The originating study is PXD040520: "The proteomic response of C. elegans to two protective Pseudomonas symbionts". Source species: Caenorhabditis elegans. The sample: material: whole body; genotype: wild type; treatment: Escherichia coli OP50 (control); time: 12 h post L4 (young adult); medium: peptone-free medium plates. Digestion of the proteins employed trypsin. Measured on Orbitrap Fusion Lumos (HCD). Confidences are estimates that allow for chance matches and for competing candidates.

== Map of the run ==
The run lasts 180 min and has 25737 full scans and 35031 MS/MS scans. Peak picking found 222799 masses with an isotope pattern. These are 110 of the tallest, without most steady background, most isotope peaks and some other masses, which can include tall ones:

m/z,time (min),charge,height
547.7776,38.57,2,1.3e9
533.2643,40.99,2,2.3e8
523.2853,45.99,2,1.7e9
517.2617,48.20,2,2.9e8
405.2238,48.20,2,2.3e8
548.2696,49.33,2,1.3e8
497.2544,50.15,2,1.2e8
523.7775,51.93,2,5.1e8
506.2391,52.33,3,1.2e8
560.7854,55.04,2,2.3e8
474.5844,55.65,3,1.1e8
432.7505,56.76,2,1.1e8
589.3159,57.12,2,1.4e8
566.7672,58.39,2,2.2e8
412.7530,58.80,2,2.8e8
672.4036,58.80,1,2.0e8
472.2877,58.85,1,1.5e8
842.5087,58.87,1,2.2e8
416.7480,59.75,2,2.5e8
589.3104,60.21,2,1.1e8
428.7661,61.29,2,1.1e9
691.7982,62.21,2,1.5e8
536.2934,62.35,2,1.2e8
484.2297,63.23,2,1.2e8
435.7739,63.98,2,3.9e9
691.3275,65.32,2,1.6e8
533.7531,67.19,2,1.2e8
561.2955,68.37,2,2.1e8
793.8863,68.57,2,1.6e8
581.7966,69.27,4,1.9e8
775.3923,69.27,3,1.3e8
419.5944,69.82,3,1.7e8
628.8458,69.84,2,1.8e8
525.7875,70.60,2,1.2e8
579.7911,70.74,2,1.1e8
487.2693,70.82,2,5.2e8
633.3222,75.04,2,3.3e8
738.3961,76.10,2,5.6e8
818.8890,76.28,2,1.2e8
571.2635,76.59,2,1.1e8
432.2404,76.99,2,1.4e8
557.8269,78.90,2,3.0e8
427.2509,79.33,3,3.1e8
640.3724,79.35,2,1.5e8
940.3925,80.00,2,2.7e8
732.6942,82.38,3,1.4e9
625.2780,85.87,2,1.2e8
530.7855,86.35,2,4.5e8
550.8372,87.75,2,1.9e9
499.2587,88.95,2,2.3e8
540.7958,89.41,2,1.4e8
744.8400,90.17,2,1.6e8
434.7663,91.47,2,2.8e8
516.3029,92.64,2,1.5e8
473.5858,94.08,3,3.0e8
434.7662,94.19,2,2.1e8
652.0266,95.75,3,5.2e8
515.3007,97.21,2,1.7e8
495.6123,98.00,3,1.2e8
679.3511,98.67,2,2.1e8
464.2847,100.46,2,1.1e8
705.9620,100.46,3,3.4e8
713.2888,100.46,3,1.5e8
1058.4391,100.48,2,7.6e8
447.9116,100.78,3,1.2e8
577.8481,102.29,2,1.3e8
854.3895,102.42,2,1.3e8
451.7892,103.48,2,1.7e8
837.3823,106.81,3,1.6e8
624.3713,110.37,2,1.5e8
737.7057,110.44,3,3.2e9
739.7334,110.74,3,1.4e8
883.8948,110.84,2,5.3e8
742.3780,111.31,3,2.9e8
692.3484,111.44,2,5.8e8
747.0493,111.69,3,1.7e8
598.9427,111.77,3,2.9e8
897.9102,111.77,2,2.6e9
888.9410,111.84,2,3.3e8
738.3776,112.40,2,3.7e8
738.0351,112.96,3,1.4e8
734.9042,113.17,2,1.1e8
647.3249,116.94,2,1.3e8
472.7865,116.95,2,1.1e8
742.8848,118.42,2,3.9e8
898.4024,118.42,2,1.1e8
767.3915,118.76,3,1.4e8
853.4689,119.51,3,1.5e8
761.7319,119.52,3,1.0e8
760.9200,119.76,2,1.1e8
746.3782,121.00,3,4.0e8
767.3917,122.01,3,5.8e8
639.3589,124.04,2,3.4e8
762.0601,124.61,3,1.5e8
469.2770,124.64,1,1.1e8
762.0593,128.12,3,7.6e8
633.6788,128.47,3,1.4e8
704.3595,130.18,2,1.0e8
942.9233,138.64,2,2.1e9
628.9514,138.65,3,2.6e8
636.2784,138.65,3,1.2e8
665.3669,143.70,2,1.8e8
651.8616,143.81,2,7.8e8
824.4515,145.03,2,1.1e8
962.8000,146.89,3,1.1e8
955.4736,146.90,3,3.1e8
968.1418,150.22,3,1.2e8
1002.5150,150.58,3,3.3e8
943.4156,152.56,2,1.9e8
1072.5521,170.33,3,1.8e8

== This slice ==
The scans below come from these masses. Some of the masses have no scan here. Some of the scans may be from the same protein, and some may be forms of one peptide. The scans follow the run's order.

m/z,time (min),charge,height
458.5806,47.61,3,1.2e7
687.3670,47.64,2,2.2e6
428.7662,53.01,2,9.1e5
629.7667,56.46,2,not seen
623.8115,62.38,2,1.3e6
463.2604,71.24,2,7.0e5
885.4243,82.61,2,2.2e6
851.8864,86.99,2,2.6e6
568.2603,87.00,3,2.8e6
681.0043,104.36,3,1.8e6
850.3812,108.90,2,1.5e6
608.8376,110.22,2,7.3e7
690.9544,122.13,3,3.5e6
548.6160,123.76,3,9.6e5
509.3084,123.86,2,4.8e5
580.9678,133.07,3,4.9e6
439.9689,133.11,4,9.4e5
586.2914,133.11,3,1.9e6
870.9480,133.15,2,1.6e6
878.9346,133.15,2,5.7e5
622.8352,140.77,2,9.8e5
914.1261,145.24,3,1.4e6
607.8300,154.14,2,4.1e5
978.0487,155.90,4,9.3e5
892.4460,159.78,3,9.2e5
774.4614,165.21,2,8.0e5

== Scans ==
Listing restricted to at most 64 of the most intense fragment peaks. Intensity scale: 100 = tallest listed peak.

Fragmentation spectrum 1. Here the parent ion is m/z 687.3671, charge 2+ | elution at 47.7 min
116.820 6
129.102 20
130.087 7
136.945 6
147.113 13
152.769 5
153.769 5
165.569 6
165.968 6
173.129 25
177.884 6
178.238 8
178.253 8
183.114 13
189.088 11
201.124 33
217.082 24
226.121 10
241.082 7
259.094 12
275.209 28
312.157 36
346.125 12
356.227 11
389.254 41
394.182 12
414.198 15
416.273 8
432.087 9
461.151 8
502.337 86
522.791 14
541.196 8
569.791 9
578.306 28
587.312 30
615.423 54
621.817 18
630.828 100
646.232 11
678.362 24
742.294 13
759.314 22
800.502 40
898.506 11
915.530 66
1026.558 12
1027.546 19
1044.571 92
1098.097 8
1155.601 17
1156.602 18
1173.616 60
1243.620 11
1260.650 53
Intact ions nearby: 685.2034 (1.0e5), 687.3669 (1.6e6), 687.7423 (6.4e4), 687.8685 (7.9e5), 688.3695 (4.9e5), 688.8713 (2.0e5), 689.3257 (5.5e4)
Identified fragments:
mz,ion
147.113,y1+
275.209,y2+
389.254,y3+
502.337,y4+
615.423,y5+
800.502,y7+
915.530,y8+
1044.571,y9+
522.791,y9++
1173.616,y10+
587.312,y10++
1260.650,y11+
630.828,y11++
201.124,b2+
759.314,b7+
129.102,y1-H2O+
130.087,y1-NH3+
898.506,y8-NH3+
1026.558,y9-H2O+
1027.546,y9-NH3+
1155.601,y10-H2O+
578.306,y10-H2O++
1243.620,y11-NH3+
621.817,y11-H2O++
183.114,b2-H2O+
312.157,b3-H2O+
742.294,b7-NH3+
173.129,a2+
678.362,precursor-H2O++
189.088,internal-SE-CO
217.082,internal-SE
241.082,internal-EE-H2O
259.094,internal-EE
346.125,internal-SEE
414.198,internal-DNAI
461.151,internal-SEED
1156.602,y10-H2O+ iso1
Top candidate: LSEEDNAILNKK (99%)
From: Small ribosomal subunit protein eS8 (rps-8, P48156)

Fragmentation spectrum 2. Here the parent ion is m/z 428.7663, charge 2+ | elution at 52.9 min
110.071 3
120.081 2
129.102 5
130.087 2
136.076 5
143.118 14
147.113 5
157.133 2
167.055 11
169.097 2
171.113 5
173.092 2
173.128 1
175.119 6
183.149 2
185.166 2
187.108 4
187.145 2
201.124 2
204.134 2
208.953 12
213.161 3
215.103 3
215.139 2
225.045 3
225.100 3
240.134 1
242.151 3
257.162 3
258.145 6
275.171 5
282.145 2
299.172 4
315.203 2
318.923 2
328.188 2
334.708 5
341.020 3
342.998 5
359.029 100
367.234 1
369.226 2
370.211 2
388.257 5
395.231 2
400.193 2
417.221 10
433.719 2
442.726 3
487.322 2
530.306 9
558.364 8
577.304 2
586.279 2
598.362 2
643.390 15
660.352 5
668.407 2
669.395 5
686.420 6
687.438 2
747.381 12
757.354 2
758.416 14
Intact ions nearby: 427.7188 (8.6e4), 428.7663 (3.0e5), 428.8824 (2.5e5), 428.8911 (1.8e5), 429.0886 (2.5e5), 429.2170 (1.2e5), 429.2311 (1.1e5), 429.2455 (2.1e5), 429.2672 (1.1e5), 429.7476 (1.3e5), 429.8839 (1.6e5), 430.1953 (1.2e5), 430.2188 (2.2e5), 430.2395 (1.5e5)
Identified fragments:
mz,ion
147.113,y1+
275.171,y2+
388.257,y3+
487.322,y4+
558.364,y5+
686.420,y6+
171.113,b2+
299.172,b3+
370.211,b4+
129.102,y1-H2O+
130.087,y1-NH3+
257.162,y2-H2O+
258.145,y2-NH3+
669.395,y6-NH3+
282.145,b3-NH3+
143.118,a2+
Top candidate: GLQAVIQK (99%)
From: MPN domain-containing protein (CELE_F25H2.4, Q93568)

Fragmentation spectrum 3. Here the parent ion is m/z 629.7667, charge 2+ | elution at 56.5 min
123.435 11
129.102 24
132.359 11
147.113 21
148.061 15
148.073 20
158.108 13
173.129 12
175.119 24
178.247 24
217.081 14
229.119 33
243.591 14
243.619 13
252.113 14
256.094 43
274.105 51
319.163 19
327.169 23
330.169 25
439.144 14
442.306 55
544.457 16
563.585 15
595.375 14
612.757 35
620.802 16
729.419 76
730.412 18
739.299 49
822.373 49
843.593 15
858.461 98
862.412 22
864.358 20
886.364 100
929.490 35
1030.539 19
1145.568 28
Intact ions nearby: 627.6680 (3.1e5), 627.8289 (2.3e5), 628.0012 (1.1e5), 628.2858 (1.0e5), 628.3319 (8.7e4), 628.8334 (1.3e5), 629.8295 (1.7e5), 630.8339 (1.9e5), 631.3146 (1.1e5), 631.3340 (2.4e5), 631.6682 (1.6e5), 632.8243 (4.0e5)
Identified fragments:
mz,ion
147.113,y1+
319.163,y3+
739.299,y7+
886.364,y8+
274.105,b3+
129.102,y1-H2O+
822.373,y8-CH4SO+
256.094,b3-H2O+
Top candidate: GDTVFSM(ox)ADDGK (90%)
From: U3 small nucleolar RNA-associated protein 15 homolog (CELE_Y23H5B.5, Q9N477)

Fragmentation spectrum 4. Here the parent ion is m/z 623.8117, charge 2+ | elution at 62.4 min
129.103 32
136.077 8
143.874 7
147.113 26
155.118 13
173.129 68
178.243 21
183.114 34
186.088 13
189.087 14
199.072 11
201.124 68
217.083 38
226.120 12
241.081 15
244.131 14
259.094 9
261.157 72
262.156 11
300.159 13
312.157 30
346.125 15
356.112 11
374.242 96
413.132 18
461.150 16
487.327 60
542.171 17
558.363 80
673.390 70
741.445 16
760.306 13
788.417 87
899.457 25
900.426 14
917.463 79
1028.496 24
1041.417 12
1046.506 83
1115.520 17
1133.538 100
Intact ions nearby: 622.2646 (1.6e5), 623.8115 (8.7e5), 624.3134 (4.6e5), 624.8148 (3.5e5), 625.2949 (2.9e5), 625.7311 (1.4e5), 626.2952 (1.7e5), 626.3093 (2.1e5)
Compared with scan 1, the neutral mass is about 127.11 Da lighter. The peaks in common include scan 1's b2+ and y1+. Moved by the same mass: scan 1's y7+ to 673.390 (y6+ here), y8+ to 788.417 (y7+ here), y9+ to 917.463 (y8+ here), y10+ to 1046.506 (y9+ here), y11+ to 1133.538 (y10+ here).
Identified fragments:
mz,ion
147.113,y1+
261.157,y2+
374.242,y3+
487.327,y4+
558.363,y5+
673.390,y6+
788.417,y7+
917.463,y8+
1046.506,y9+
1133.538,y10+
201.124,b2+
760.306,b7+
129.103,y1-H2O+
244.131,y2-NH3+
899.457,y8-H2O+
1028.496,y9-H2O+
1115.520,y10-H2O+
183.114,b2-H2O+
312.157,b3-H2O+
173.129,a2+
189.087,internal-SE-CO
199.072,internal-SE-H2O
217.083,internal-SE
241.081,internal-EE-H2O
259.094,internal-EE
300.159,internal-N(deam)AI
346.125,internal-SEE
Top candidate: LSEEDN(deam)AILNK (99%)
From: Small ribosomal subunit protein eS8 (rps-8, P48156)

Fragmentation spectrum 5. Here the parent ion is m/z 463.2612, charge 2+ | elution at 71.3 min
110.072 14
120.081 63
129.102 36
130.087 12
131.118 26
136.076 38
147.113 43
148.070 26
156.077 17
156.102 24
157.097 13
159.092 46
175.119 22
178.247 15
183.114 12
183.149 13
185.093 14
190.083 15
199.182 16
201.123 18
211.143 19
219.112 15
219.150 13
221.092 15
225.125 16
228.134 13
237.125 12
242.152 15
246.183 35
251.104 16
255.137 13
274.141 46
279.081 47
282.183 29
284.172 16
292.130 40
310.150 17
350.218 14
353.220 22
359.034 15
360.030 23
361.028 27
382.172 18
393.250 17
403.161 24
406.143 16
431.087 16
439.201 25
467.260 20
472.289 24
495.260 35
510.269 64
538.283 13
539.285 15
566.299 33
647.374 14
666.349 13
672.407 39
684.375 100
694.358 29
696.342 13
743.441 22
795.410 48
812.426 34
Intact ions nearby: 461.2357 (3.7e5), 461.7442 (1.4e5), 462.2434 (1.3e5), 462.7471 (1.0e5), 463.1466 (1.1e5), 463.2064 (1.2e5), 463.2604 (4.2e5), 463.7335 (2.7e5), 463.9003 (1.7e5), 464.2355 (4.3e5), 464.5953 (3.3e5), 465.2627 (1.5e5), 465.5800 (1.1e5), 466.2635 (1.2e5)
Identified fragments:
mz,ion
147.113,y1+
246.183,y2+
393.250,y3+
684.375,y6+
812.426,y7+
242.152,b2+
129.102,y1-H2O+
130.087,y1-NH3+
795.410,y7-NH3+
225.125,b2-NH3+
292.130,internal-GYA
439.201,internal-GYAF
120.081,imm. F
136.076,imm. Y
Top candidate: IQGYAFVK (98%)
From: RRM domain-containing protein (tiar-2, Q9U2F5)

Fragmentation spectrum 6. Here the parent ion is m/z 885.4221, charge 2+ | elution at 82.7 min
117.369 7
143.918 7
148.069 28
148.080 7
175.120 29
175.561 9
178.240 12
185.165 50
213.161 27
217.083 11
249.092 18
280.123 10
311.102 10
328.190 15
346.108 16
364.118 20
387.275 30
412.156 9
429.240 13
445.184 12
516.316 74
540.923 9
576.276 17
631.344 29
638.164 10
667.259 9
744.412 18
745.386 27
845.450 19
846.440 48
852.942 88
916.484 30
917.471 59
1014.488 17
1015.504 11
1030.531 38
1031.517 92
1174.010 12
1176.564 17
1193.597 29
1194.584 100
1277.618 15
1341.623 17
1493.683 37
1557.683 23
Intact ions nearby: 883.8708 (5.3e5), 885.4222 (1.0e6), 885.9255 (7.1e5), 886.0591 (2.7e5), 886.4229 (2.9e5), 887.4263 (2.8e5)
Identified fragments:
mz,ion
175.120,y1+
387.275,y3+
516.316,y4+
631.344,y5+
745.386,y6+
846.440,y7+
917.471,y8+
1031.517,y9+
1194.584,y10+
1341.623,y11+
1557.683,y13+
213.161,b2+
328.190,b3+
429.240,b4+
576.276,b5+
1014.488,y9-NH3+
1176.564,y10-H2O+
1277.618,y11-CH4SO+
185.165,a2+
217.083,internal-DT
249.092,internal-TM(ox)
346.108,internal-DTM(ox)-H2O
364.118,internal-DTM(ox)
412.156,internal-TM(ox)Y
Top candidate: IVDTM(ox)YNATNN(deam)ELVR (98%)
From: Small ribosomal subunit protein eS8 (rps-8, P48156)

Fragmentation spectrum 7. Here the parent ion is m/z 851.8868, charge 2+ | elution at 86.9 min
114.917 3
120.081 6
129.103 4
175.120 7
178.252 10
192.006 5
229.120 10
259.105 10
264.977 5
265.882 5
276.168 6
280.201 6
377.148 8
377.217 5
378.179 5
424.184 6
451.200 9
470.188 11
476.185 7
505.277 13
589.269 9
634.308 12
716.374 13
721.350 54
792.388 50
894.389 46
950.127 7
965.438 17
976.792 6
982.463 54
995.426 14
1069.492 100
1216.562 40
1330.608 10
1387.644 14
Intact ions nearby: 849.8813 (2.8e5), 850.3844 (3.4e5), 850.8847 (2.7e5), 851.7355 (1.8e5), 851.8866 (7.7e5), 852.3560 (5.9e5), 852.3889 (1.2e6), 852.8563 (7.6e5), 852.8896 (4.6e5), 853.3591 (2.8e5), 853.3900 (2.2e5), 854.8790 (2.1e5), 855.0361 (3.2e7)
Identified fragments:
mz,ion
175.120,y1+
276.168,y2+
377.217,y3+
505.277,y4+
721.350,y6+
792.388,y7+
982.463,y8+
1069.492,y9+
1216.562,y10+
1330.608,y11+
1387.644,y12+
229.120,b2+
965.438,y8-NH3+
470.188,b5-NH3+
259.105,internal-SGN
120.081,imm. F
Top candidate: LDSGNFSW(kyn)ASEQTTR (90%)
From: Small ribosomal subunit protein eS8 (rps-8, P48156)

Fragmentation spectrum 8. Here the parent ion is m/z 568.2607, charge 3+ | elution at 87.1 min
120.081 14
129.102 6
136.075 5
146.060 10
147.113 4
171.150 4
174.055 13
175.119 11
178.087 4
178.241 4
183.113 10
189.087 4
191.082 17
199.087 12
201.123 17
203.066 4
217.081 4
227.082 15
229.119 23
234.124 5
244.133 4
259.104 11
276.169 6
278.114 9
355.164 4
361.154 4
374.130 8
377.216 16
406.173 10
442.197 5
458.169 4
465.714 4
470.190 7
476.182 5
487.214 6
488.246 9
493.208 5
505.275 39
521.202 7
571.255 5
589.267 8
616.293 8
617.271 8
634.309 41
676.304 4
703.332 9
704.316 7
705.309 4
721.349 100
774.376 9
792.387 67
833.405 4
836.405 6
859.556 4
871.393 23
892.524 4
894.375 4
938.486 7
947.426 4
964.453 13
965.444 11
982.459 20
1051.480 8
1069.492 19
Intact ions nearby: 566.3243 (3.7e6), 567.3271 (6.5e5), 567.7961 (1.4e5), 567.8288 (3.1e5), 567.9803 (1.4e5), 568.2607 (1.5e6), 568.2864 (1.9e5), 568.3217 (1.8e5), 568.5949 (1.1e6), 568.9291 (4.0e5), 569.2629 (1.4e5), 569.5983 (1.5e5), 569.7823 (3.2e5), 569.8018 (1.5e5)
The same neutral mass as scan 7, in a different charge state and at about the same time. The peaks in common include scan 7's y1+, y2+, y3+, y4+, y6+, y7+, y8+ and y9+.
Identified fragments:
mz,ion
175.119,y1+
276.169,y2+
377.216,y3+
505.275,y4+
721.349,y6+
792.387,y7+
982.459,y8+
1069.492,y9+
229.119,b2+
487.214,b5+
488.246,y4-NH3+
244.133,y4-H2O++
703.332,y6-H2O+
704.316,y6-NH3+
774.376,y7-H2O+
964.453,y8-H2O+
1051.480,y9-H2O+
355.164,b4-H2O+
470.190,b5-NH3+
201.123,a2+
189.087,internal-SE-CO
203.066,internal-DS
217.081,internal-SE
259.104,internal-SGN
278.114,internal-SW(kyn)
374.130,internal-DSGN
406.173,internal-SGNF
120.081,imm. F
Top candidate: LDSGNFSW(kyn)ASEQTTR (90%)
From: Small ribosomal subunit protein eS8 (rps-8, P48156)

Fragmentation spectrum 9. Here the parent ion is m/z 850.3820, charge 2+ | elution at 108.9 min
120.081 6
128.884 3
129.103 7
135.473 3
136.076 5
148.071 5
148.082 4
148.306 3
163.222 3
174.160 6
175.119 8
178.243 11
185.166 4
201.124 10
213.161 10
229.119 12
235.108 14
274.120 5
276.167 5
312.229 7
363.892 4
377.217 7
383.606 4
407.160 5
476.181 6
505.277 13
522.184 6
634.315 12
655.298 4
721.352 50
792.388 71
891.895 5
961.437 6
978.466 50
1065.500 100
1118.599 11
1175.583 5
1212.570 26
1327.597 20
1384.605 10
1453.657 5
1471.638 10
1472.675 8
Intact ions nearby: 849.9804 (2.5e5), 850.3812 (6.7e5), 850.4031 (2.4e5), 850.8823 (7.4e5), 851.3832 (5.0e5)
Compared with scan 7, the neutral mass is about 3.01 Da lighter. Shared peaks include scan 7's b2+, y1+, y2+, y3+, y4+, y6+ and y7+. Shifted by that mass: scan 7's y11+ to 1327.597, y12+ to 1384.605.
Identified fragments:
mz,ion
175.119,y1+
276.167,y2+
377.217,y3+
505.277,y4+
634.315,y5+
721.352,y6+
792.388,y7+
978.466,y8+
1065.500,y9+
1212.570,y10+
1327.597,y11+
1384.605,y12+
1471.638,y13+
229.119,b2+
961.437,y8-NH3+
655.298,y11-H2O++
201.124,a2+
235.108,internal-FS
274.120,internal-SW
407.160,internal-SGN(deam)F
120.081,imm. F
Top candidate: LDSGN(deam)FSWASEQTTR (99%)
From: Small ribosomal subunit protein eS8 (rps-8, P48156)

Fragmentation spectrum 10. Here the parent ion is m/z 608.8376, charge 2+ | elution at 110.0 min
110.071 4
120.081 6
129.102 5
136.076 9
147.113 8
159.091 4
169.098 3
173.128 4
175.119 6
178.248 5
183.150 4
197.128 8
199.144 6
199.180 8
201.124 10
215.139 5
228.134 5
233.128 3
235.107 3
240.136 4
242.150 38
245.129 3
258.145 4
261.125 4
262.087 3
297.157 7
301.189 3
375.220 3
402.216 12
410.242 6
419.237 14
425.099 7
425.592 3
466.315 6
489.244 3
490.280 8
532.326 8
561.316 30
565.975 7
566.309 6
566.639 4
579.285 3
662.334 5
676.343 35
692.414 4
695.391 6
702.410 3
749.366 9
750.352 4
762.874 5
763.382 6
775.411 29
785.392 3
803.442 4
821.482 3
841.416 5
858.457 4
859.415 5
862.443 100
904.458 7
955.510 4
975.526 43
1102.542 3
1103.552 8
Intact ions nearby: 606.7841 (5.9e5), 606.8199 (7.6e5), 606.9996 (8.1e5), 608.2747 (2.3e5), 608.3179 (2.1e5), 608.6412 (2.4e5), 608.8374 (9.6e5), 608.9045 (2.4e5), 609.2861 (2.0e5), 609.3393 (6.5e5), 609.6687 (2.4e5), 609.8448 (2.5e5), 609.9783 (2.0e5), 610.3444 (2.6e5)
Identified fragments:
mz,ion
175.119,y1+
419.237,y3+
490.280,y4+
561.316,y5+
676.343,y6+
775.411,y7+
862.443,y8+
975.526,y9+
242.150,b3+
402.216,y3-NH3+
169.098,internal-AP
173.128,internal-IS-CO
201.124,internal-IS
240.136,internal-AAP
245.129,internal-PF
120.081,imm. F
Top candidate: GAIISVDAAPFR (99%)
From: Small ribosomal subunit protein eS8 (rps-8, P48156)

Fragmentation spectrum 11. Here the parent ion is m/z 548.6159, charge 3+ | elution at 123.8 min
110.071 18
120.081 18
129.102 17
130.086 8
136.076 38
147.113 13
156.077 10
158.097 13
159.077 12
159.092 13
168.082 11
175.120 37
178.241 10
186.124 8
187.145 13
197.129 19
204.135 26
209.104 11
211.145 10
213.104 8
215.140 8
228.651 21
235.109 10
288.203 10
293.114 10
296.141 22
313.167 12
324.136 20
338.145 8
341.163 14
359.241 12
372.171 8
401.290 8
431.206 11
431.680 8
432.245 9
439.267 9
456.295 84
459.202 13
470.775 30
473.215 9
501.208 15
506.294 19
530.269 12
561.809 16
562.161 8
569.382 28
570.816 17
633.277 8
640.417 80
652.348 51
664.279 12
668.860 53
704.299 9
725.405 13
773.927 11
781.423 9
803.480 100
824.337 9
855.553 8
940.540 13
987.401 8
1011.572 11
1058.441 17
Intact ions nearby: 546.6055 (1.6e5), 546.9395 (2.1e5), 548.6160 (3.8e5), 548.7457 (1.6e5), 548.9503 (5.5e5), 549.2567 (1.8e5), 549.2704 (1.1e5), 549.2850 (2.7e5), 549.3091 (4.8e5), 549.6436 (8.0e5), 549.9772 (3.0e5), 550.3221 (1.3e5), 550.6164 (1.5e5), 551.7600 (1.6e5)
Identified fragments:
mz,ion
175.120,y1+
359.241,y3+
456.295,y4+
228.651,y4++
569.382,y5+
640.417,y6+
803.480,y7+
940.540,y8+
470.775,y8++
1011.572,y9+
506.294,y9++
570.816,y10++
652.348,y11++
341.163,b2+
633.277,b4+
704.299,b5+
439.267,y4-NH3+
561.809,y10-H2O++
324.136,b2-NH3+
824.337,b6-NH3+
987.401,b7-NH3+
1058.441,b8-NH3+
313.167,a2+
209.104,internal-AH
211.145,internal-LP
235.109,internal-YA
293.114,internal-YE
338.145,internal-EAH
372.171,internal-AHY
501.208,internal-YEAH
110.071,imm. H
136.076,imm. Y
159.092,imm. W
Top candidate: (+26)-QWYEAHYALPLAR (80%)
From: Small ribosomal subunit protein eS8 (rps-8, P48156), if the peptide is right

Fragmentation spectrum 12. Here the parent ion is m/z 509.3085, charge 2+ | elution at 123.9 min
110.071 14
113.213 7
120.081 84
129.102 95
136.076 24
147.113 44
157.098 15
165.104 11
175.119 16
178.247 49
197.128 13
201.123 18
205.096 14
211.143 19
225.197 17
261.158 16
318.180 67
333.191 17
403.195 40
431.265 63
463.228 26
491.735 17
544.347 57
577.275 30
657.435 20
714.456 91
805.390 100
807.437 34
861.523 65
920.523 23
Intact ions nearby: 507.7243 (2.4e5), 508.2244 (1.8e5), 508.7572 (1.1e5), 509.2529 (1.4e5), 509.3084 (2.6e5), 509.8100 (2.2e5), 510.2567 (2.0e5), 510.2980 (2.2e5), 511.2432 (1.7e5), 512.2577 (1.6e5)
Identified fragments:
mz,ion
147.113,y1+
261.158,y2+
318.180,y3+
431.265,y4+
544.347,y5+
657.435,y6+
714.456,y7+
861.523,y8+
157.098,b2+
129.102,a2+
120.081,imm. F
Top candidate: GVFGLLIGNK (99%)
From: MPN domain-containing protein (CELE_F25H2.4, Q93568)

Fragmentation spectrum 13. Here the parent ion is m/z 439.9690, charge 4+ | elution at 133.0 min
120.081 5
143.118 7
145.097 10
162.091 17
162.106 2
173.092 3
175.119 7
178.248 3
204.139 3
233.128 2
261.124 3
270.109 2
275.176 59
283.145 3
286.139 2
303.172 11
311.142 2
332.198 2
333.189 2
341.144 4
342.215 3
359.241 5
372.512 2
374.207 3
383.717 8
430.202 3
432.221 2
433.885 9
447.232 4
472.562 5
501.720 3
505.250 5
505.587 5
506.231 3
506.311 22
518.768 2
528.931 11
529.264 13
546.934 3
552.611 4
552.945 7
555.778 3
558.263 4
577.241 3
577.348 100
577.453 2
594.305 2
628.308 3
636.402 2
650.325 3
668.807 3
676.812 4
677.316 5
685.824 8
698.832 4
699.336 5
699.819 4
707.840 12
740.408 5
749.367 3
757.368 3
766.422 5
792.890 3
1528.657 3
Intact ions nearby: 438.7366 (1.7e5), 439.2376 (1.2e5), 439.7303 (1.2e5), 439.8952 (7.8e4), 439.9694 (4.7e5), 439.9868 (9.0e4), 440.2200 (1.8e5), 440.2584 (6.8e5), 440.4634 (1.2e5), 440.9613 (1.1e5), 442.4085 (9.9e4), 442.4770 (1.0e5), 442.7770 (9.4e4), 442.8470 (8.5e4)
Identified fragments:
mz,ion
175.119,y1+
333.189,y3+
447.232,y4+
594.305,y5+
501.720,y8++
558.263,y9++
650.325,y11++
707.840,y12++
757.368,y13++
792.890,y14++
173.092,b2+
529.264,b6+
430.202,y4-NH3+
698.832,y12-H2O++
145.097,a2+
120.081,imm. F
699.336,y12-H2O++ iso1
Top candidate: TAAVDALLIEQFNTGR, carrying a calcium ion in place of two protons (+37.947 Da) at an undetermined site (90%)
From: Small ribosomal subunit protein eS8 (rps-8, P48156)

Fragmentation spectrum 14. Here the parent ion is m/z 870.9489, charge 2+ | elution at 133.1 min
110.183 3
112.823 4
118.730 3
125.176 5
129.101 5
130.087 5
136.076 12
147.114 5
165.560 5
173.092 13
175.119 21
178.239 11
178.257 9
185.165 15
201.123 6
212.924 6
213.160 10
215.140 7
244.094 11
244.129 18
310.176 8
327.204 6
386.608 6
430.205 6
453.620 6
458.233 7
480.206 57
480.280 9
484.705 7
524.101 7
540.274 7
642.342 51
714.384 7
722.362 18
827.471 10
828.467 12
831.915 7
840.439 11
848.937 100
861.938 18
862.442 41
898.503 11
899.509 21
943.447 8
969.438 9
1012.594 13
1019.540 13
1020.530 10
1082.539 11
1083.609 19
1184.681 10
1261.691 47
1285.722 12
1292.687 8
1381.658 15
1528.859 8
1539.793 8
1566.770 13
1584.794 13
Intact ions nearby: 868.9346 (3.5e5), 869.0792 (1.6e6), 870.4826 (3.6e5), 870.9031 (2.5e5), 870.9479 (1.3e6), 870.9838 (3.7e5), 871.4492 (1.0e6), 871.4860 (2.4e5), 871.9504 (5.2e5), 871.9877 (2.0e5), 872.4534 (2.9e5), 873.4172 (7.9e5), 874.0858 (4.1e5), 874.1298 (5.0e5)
Identified fragments: -
Top candidate: unidentified

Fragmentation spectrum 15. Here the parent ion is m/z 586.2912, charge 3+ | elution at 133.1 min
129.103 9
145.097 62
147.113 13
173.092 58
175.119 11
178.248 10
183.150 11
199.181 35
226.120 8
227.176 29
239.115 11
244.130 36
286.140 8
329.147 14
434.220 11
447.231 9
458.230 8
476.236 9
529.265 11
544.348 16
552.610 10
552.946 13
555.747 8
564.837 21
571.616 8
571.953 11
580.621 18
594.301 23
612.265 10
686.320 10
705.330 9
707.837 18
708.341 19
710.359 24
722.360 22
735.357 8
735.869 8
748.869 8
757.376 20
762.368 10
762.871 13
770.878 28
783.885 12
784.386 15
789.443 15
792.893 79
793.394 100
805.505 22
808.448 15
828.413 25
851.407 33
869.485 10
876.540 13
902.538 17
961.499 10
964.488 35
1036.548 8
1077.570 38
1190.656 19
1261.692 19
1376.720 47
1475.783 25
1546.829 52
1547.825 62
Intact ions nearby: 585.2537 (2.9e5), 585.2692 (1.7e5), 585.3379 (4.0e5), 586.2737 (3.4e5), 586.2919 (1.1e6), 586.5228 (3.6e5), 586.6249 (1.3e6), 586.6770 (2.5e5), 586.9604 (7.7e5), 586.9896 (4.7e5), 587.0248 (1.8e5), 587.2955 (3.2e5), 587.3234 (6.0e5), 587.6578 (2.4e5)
The same neutral mass as scan 13, at another charge and at about the same time. A modification may sit on another residue here, which would move the fragments between the two sites. Shared peaks include that scan's b2+, y1+, y4+, y5+, y12++, y13++ and y14++.
Identified fragments:
mz,ion
175.119,y1+
447.231,y4+
594.301,y5+
722.360,y6+
851.407,y7+
964.488,y8+
1077.570,y9+
1190.656,y10+
1261.692,y11+
707.837,y12++
757.376,y13++
792.893,y14++
828.413,y15++
552.610,y15+++
173.092,b2+
244.130,b3+
793.394,b8+
705.330,y6-NH3+
748.869,y13-NH3++
783.885,y14-H2O++
784.386,y14-NH3++
226.120,b3-H2O+
145.097,a2+
580.621,precursor-NH3+++
199.181,internal-LL-CO
227.176,internal-LL
552.946,y15+++ iso1
708.341,y12++ iso1
Top candidate: TAAVDALLIEQFNTGR + a potassium ion in place of a proton (+37.956 Da) (site open) (90%)
From: Small ribosomal subunit protein eS8 (rps-8, P48156)

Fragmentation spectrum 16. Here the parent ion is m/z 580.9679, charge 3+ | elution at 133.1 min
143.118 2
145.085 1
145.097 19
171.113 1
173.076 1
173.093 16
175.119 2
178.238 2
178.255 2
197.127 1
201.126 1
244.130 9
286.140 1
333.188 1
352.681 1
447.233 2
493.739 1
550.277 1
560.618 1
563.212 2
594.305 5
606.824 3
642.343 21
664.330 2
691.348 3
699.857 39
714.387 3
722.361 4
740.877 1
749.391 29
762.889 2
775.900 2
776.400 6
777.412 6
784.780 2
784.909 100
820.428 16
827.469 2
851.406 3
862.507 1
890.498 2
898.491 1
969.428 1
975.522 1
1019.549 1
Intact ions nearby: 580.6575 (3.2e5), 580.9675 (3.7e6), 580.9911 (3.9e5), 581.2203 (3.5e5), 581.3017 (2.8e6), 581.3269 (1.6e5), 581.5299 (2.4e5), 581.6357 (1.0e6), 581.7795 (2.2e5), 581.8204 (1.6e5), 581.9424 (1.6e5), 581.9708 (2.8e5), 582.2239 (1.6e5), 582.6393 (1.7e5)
Identified fragments: -
Top candidate: unassigned

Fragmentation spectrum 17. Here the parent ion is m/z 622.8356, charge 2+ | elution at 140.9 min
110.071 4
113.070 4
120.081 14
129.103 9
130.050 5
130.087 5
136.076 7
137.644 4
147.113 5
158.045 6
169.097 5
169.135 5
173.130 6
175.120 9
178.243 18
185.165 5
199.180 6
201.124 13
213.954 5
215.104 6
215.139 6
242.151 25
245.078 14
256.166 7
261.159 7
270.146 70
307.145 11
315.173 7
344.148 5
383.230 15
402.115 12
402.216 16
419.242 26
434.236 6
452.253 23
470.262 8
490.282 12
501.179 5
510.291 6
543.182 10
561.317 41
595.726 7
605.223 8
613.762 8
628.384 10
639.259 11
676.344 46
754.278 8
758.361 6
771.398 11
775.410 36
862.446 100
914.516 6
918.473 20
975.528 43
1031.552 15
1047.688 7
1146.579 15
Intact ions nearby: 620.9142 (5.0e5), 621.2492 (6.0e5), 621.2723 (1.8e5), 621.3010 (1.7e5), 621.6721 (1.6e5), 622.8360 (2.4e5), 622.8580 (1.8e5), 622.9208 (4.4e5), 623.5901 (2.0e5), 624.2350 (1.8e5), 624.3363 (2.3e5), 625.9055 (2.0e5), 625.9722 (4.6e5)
Compared with scan 10, this peptide measures about 28.00 Da heavier. Shared peaks include that scan's y1+, y3+, y4+, y5+, y6+, y7+, y8+ and y9+. Shifted by that mass: that scan's b3+ to 270.146.
Identified fragments:
mz,ion
175.120,y1+
419.242,y3+
490.282,y4+
561.317,y5+
676.344,y6+
775.410,y7+
862.446,y8+
975.528,y9+
270.146,b3+
383.230,b4+
470.262,b5+
402.216,y3-NH3+
452.253,b5-H2O+
242.151,a3+
169.097,internal-AP
173.130,internal-IS-CO
201.124,internal-IS
215.104,internal-VD
120.081,imm. F
Top candidate: (fo)-GAIISVDAAPFR (85%)
From: Small ribosomal subunit protein eS8 (rps-8, P48156)

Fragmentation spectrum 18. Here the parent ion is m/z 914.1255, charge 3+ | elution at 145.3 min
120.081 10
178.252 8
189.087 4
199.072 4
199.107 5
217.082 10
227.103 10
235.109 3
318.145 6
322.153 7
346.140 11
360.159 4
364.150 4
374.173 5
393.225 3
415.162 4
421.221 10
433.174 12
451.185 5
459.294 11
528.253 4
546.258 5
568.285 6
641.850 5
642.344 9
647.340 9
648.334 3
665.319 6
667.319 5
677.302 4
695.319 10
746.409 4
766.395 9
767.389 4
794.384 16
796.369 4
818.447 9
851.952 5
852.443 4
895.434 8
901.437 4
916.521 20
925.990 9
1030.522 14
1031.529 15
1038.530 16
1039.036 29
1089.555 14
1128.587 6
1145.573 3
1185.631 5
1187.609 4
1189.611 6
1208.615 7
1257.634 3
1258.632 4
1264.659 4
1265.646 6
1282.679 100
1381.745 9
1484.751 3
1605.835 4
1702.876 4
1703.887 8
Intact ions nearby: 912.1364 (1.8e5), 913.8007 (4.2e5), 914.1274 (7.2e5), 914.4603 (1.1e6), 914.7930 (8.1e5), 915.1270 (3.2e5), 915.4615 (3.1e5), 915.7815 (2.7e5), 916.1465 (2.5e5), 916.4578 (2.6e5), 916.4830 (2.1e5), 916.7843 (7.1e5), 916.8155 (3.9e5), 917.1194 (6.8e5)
Identified fragments:
mz,ion
647.340,y6+
746.409,y7+
916.521,y9+
1031.529,y10+
1128.587,y11+
1185.631,y12+
1282.679,y13+
641.850,y13++
1381.745,y14+
1605.835,y16+
1702.876,y17+
851.952,y17++
1038.530,y20++
1145.573,y22++
217.082,b2+
364.150,b3+
451.185,b4+
665.319,b6+
1264.659,y13-H2O+
1265.646,y13-NH3+
199.072,b2-H2O+
346.140,b3-H2O+
433.174,b4-H2O+
546.258,b5-H2O+
189.087,a2+
199.107,internal-TP
227.103,internal-PE
235.109,internal-FS
322.153,internal-PSH
374.173,internal-PEF
421.221,internal-PSHV
695.319,internal-PEFPSH
120.081,imm. F
1039.036,y20++ iso1
1703.887,y17+ iso1
Top candidate: DTFSLTPEFPSHVPGPDGLVSNITGR (99%)
From: Acyl-coenzyme A thioesterase 8 (CELE_Y87G2A.2, Q9U1Q5)

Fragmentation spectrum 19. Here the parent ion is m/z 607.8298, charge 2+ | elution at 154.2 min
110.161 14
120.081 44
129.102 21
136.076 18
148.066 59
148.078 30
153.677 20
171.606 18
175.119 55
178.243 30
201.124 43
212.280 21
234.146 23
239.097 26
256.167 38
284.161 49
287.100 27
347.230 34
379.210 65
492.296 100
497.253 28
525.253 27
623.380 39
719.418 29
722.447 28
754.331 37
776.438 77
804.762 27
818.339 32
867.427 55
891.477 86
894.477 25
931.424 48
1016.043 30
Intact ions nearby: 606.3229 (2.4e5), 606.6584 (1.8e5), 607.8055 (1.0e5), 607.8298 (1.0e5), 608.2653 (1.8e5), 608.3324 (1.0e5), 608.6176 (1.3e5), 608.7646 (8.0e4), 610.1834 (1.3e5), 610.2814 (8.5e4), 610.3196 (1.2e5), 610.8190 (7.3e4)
Identified fragments:
mz,ion
175.119,y1+
379.210,y3+
492.296,y4+
719.418,y6+
776.438,y7+
891.477,y8+
287.100,internal-DGN
120.081,imm. F
Top candidate: (pyro)-QVLDGNILGFR (99%)
From: GYF domain-containing protein gyf-1 (gyf-1, Q09237)

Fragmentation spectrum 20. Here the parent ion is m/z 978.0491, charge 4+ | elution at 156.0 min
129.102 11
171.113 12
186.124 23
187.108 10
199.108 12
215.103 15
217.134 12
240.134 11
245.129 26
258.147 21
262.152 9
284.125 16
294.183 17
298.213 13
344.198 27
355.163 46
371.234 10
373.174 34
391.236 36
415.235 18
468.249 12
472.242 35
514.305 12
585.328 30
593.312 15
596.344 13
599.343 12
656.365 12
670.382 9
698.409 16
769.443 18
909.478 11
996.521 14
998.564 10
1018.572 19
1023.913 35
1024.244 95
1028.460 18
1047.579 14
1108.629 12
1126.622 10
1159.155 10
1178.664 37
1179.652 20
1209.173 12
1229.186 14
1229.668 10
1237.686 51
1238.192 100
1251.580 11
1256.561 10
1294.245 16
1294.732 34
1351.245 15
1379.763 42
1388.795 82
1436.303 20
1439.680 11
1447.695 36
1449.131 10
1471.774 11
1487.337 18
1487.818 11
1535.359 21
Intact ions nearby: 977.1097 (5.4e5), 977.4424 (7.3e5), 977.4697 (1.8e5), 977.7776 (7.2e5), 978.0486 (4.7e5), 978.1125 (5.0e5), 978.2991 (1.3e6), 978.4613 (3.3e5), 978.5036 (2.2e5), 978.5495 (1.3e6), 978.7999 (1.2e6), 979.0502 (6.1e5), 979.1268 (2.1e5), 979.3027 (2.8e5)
Identified fragments:
mz,ion
294.183,y2+
391.236,y3+
1178.664,y10+
1388.795,y12+
1209.173,y22++
1237.686,y23++
1294.245,y24++
1351.245,y25++
1379.763,y26++
1436.303,y27++
1535.359,y29++
1023.913,y29+++
1047.579,y30+++
1179.652,y34+++
215.103,b2+
373.174,b4+
472.242,b5+
585.328,b6+
698.409,b7+
769.443,b8+
129.102,y1-H2O+
1229.186,y23-NH3++
284.125,b3-H2O+
355.163,b4-H2O+
187.108,a2+
171.113,internal-AV
186.124,internal-GK
199.108,internal-PT
217.134,internal-PF-CO
240.134,internal-AAP
245.129,internal-PF
258.147,internal-VSA
298.213,internal-LLA
344.198,internal-PVF
596.344,internal-PTLGNL
1024.244,y29+++ iso1
1238.192,y23++ iso1
Top candidate: DVSAVLLAAPTLGNLGTTSALLEQGKPLPVFTNTKPFK (90%)
From: Microtubule-associated protein homolog maph-1.1 (maph-1.1, P91859)

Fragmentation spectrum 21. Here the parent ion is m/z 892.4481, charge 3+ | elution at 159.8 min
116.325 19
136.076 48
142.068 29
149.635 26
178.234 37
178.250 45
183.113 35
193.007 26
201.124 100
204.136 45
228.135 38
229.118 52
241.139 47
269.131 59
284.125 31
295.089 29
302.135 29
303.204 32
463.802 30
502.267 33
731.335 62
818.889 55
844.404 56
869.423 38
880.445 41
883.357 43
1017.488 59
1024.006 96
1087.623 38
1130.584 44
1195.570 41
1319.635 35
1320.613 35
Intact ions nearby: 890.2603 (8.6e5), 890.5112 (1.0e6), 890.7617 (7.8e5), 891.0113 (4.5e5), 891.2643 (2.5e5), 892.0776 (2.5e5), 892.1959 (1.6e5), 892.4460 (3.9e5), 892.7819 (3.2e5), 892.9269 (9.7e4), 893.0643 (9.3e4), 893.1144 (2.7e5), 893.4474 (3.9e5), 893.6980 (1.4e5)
Identified fragments:
mz,ion
204.136,y2+
303.204,y3+
880.445,y8+
1017.488,y9+
1130.584,y10+
1024.006,y18++
229.118,b2+
844.404,b8+
201.124,a2+
284.125,internal-VDS-H2O
302.135,internal-VDS
Top candidate: EVVDSVTNNDIIM(ox)VLHSFDLDVGK (90%)
From: CUE domain-containing protein (CELE_Y71F9AL.9, Q9N4I3)

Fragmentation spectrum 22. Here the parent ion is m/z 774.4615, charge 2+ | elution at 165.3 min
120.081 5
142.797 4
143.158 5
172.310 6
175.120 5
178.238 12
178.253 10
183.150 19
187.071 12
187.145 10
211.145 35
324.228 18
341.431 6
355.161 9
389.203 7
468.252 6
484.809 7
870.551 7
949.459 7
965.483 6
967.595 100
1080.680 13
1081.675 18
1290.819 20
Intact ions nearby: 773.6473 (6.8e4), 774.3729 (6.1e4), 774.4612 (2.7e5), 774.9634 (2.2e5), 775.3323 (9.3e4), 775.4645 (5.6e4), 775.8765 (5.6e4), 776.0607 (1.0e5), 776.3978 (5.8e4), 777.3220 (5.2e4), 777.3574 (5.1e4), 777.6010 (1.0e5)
Identified fragments:
mz,ion
175.120,y1+
870.551,y8+
967.595,y9+
1080.680,y10+
1290.819,y12+
187.071,b2+
355.161,b4+
468.252,b5+
183.150,internal-PI-CO
211.145,internal-PI
324.228,internal-PIL
1081.675,y10+ iso1
Top candidate: DAAPILPIIGLIGER (99%)
From: CDK5RAP3 protein homolog (cdkr-3, Q9U2Y2)

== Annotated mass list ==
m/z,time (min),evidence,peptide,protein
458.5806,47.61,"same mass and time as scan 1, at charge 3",LSEEDNAILNKK,rps-8
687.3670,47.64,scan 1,LSEEDNAILNKK,rps-8
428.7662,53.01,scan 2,GLQAVIQK,MPN domain-containing protein (Q93568)
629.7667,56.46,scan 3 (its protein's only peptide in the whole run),GDTVFSM(ox)ADDGK,U3 small nucleolar RNA-associated protein 15 homolog (Q9N477) (rests on one peptide)
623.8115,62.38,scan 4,LSEEDN(deam)AILNK,rps-8
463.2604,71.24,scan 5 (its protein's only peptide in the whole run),IQGYAFVK,tiar-2 (rests on one peptide)
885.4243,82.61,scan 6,IVDTM(ox)YNATNN(deam)ELVR,rps-8
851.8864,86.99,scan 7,LDSGNFSW(kyn)ASEQTTR,rps-8
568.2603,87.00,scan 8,LDSGNFSW(kyn)ASEQTTR,rps-8
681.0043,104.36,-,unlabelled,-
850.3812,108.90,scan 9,LDSGN(deam)FSWASEQTTR,rps-8
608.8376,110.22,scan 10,GAIISVDAAPFR,rps-8
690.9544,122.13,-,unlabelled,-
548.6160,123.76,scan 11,(+26)-QWYEAHYALPLAR (uncertain),"rps-8, if the peptide is right"
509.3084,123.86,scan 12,GVFGLLIGNK,MPN domain-containing protein (Q93568)
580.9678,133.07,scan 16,unlabelled,-
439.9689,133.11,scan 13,"TAAVDALLIEQFNTGR plus a calcium ion in place of two protons (+37.947 Da), site not determined",rps-8
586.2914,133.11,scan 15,TAAVDALLIEQFNTGR with a potassium ion in place of a proton (+37.956 Da); the site is not settled,rps-8
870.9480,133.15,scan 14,unlabelled,-
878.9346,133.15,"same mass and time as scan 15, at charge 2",TAAVDALLIEQFNTGR with a potassium ion in place of a proton (+37.956 Da); the site is not settled,rps-8
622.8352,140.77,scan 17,(fo)-GAIISVDAAPFR,rps-8
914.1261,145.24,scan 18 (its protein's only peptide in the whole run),DTFSLTPEFPSHVPGPDGLVSNITGR,Acyl-coenzyme A thioesterase 8 (Q9U1Q5) (rests on one peptide)
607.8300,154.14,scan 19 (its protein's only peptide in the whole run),(pyro)-QVLDGNILGFR,gyf-1 (rests on one peptide)
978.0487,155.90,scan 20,DVSAVLLAAPTLGNLGTTSALLEQGKPLPVFTNTKPFK,maph-1.1
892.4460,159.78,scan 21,EVVDSVTNNDIIM(ox)VLHSFDLDVGK,CUE domain-containing protein (Q9N4I3)
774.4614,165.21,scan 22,DAAPILPIIGLIGER,cdkr-3

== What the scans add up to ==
- Scans 1, 4, 6, 7, 8, 9, 10, 13, 15 and 17: 6 peptides of Small ribosomal subunit protein eS8 (rps-8, P48156). These scans cover residues 60-74, 78-92, 99-110, 129-140 and 155-170 of its 208 residues. Scan 11 may belong here too.
- Scans 2 and 12: 2 peptides of MPN domain-containing protein (CELE_F25H2.4, Q93568). These scans cover residues 26-35 and 152-159 of its 196 residues.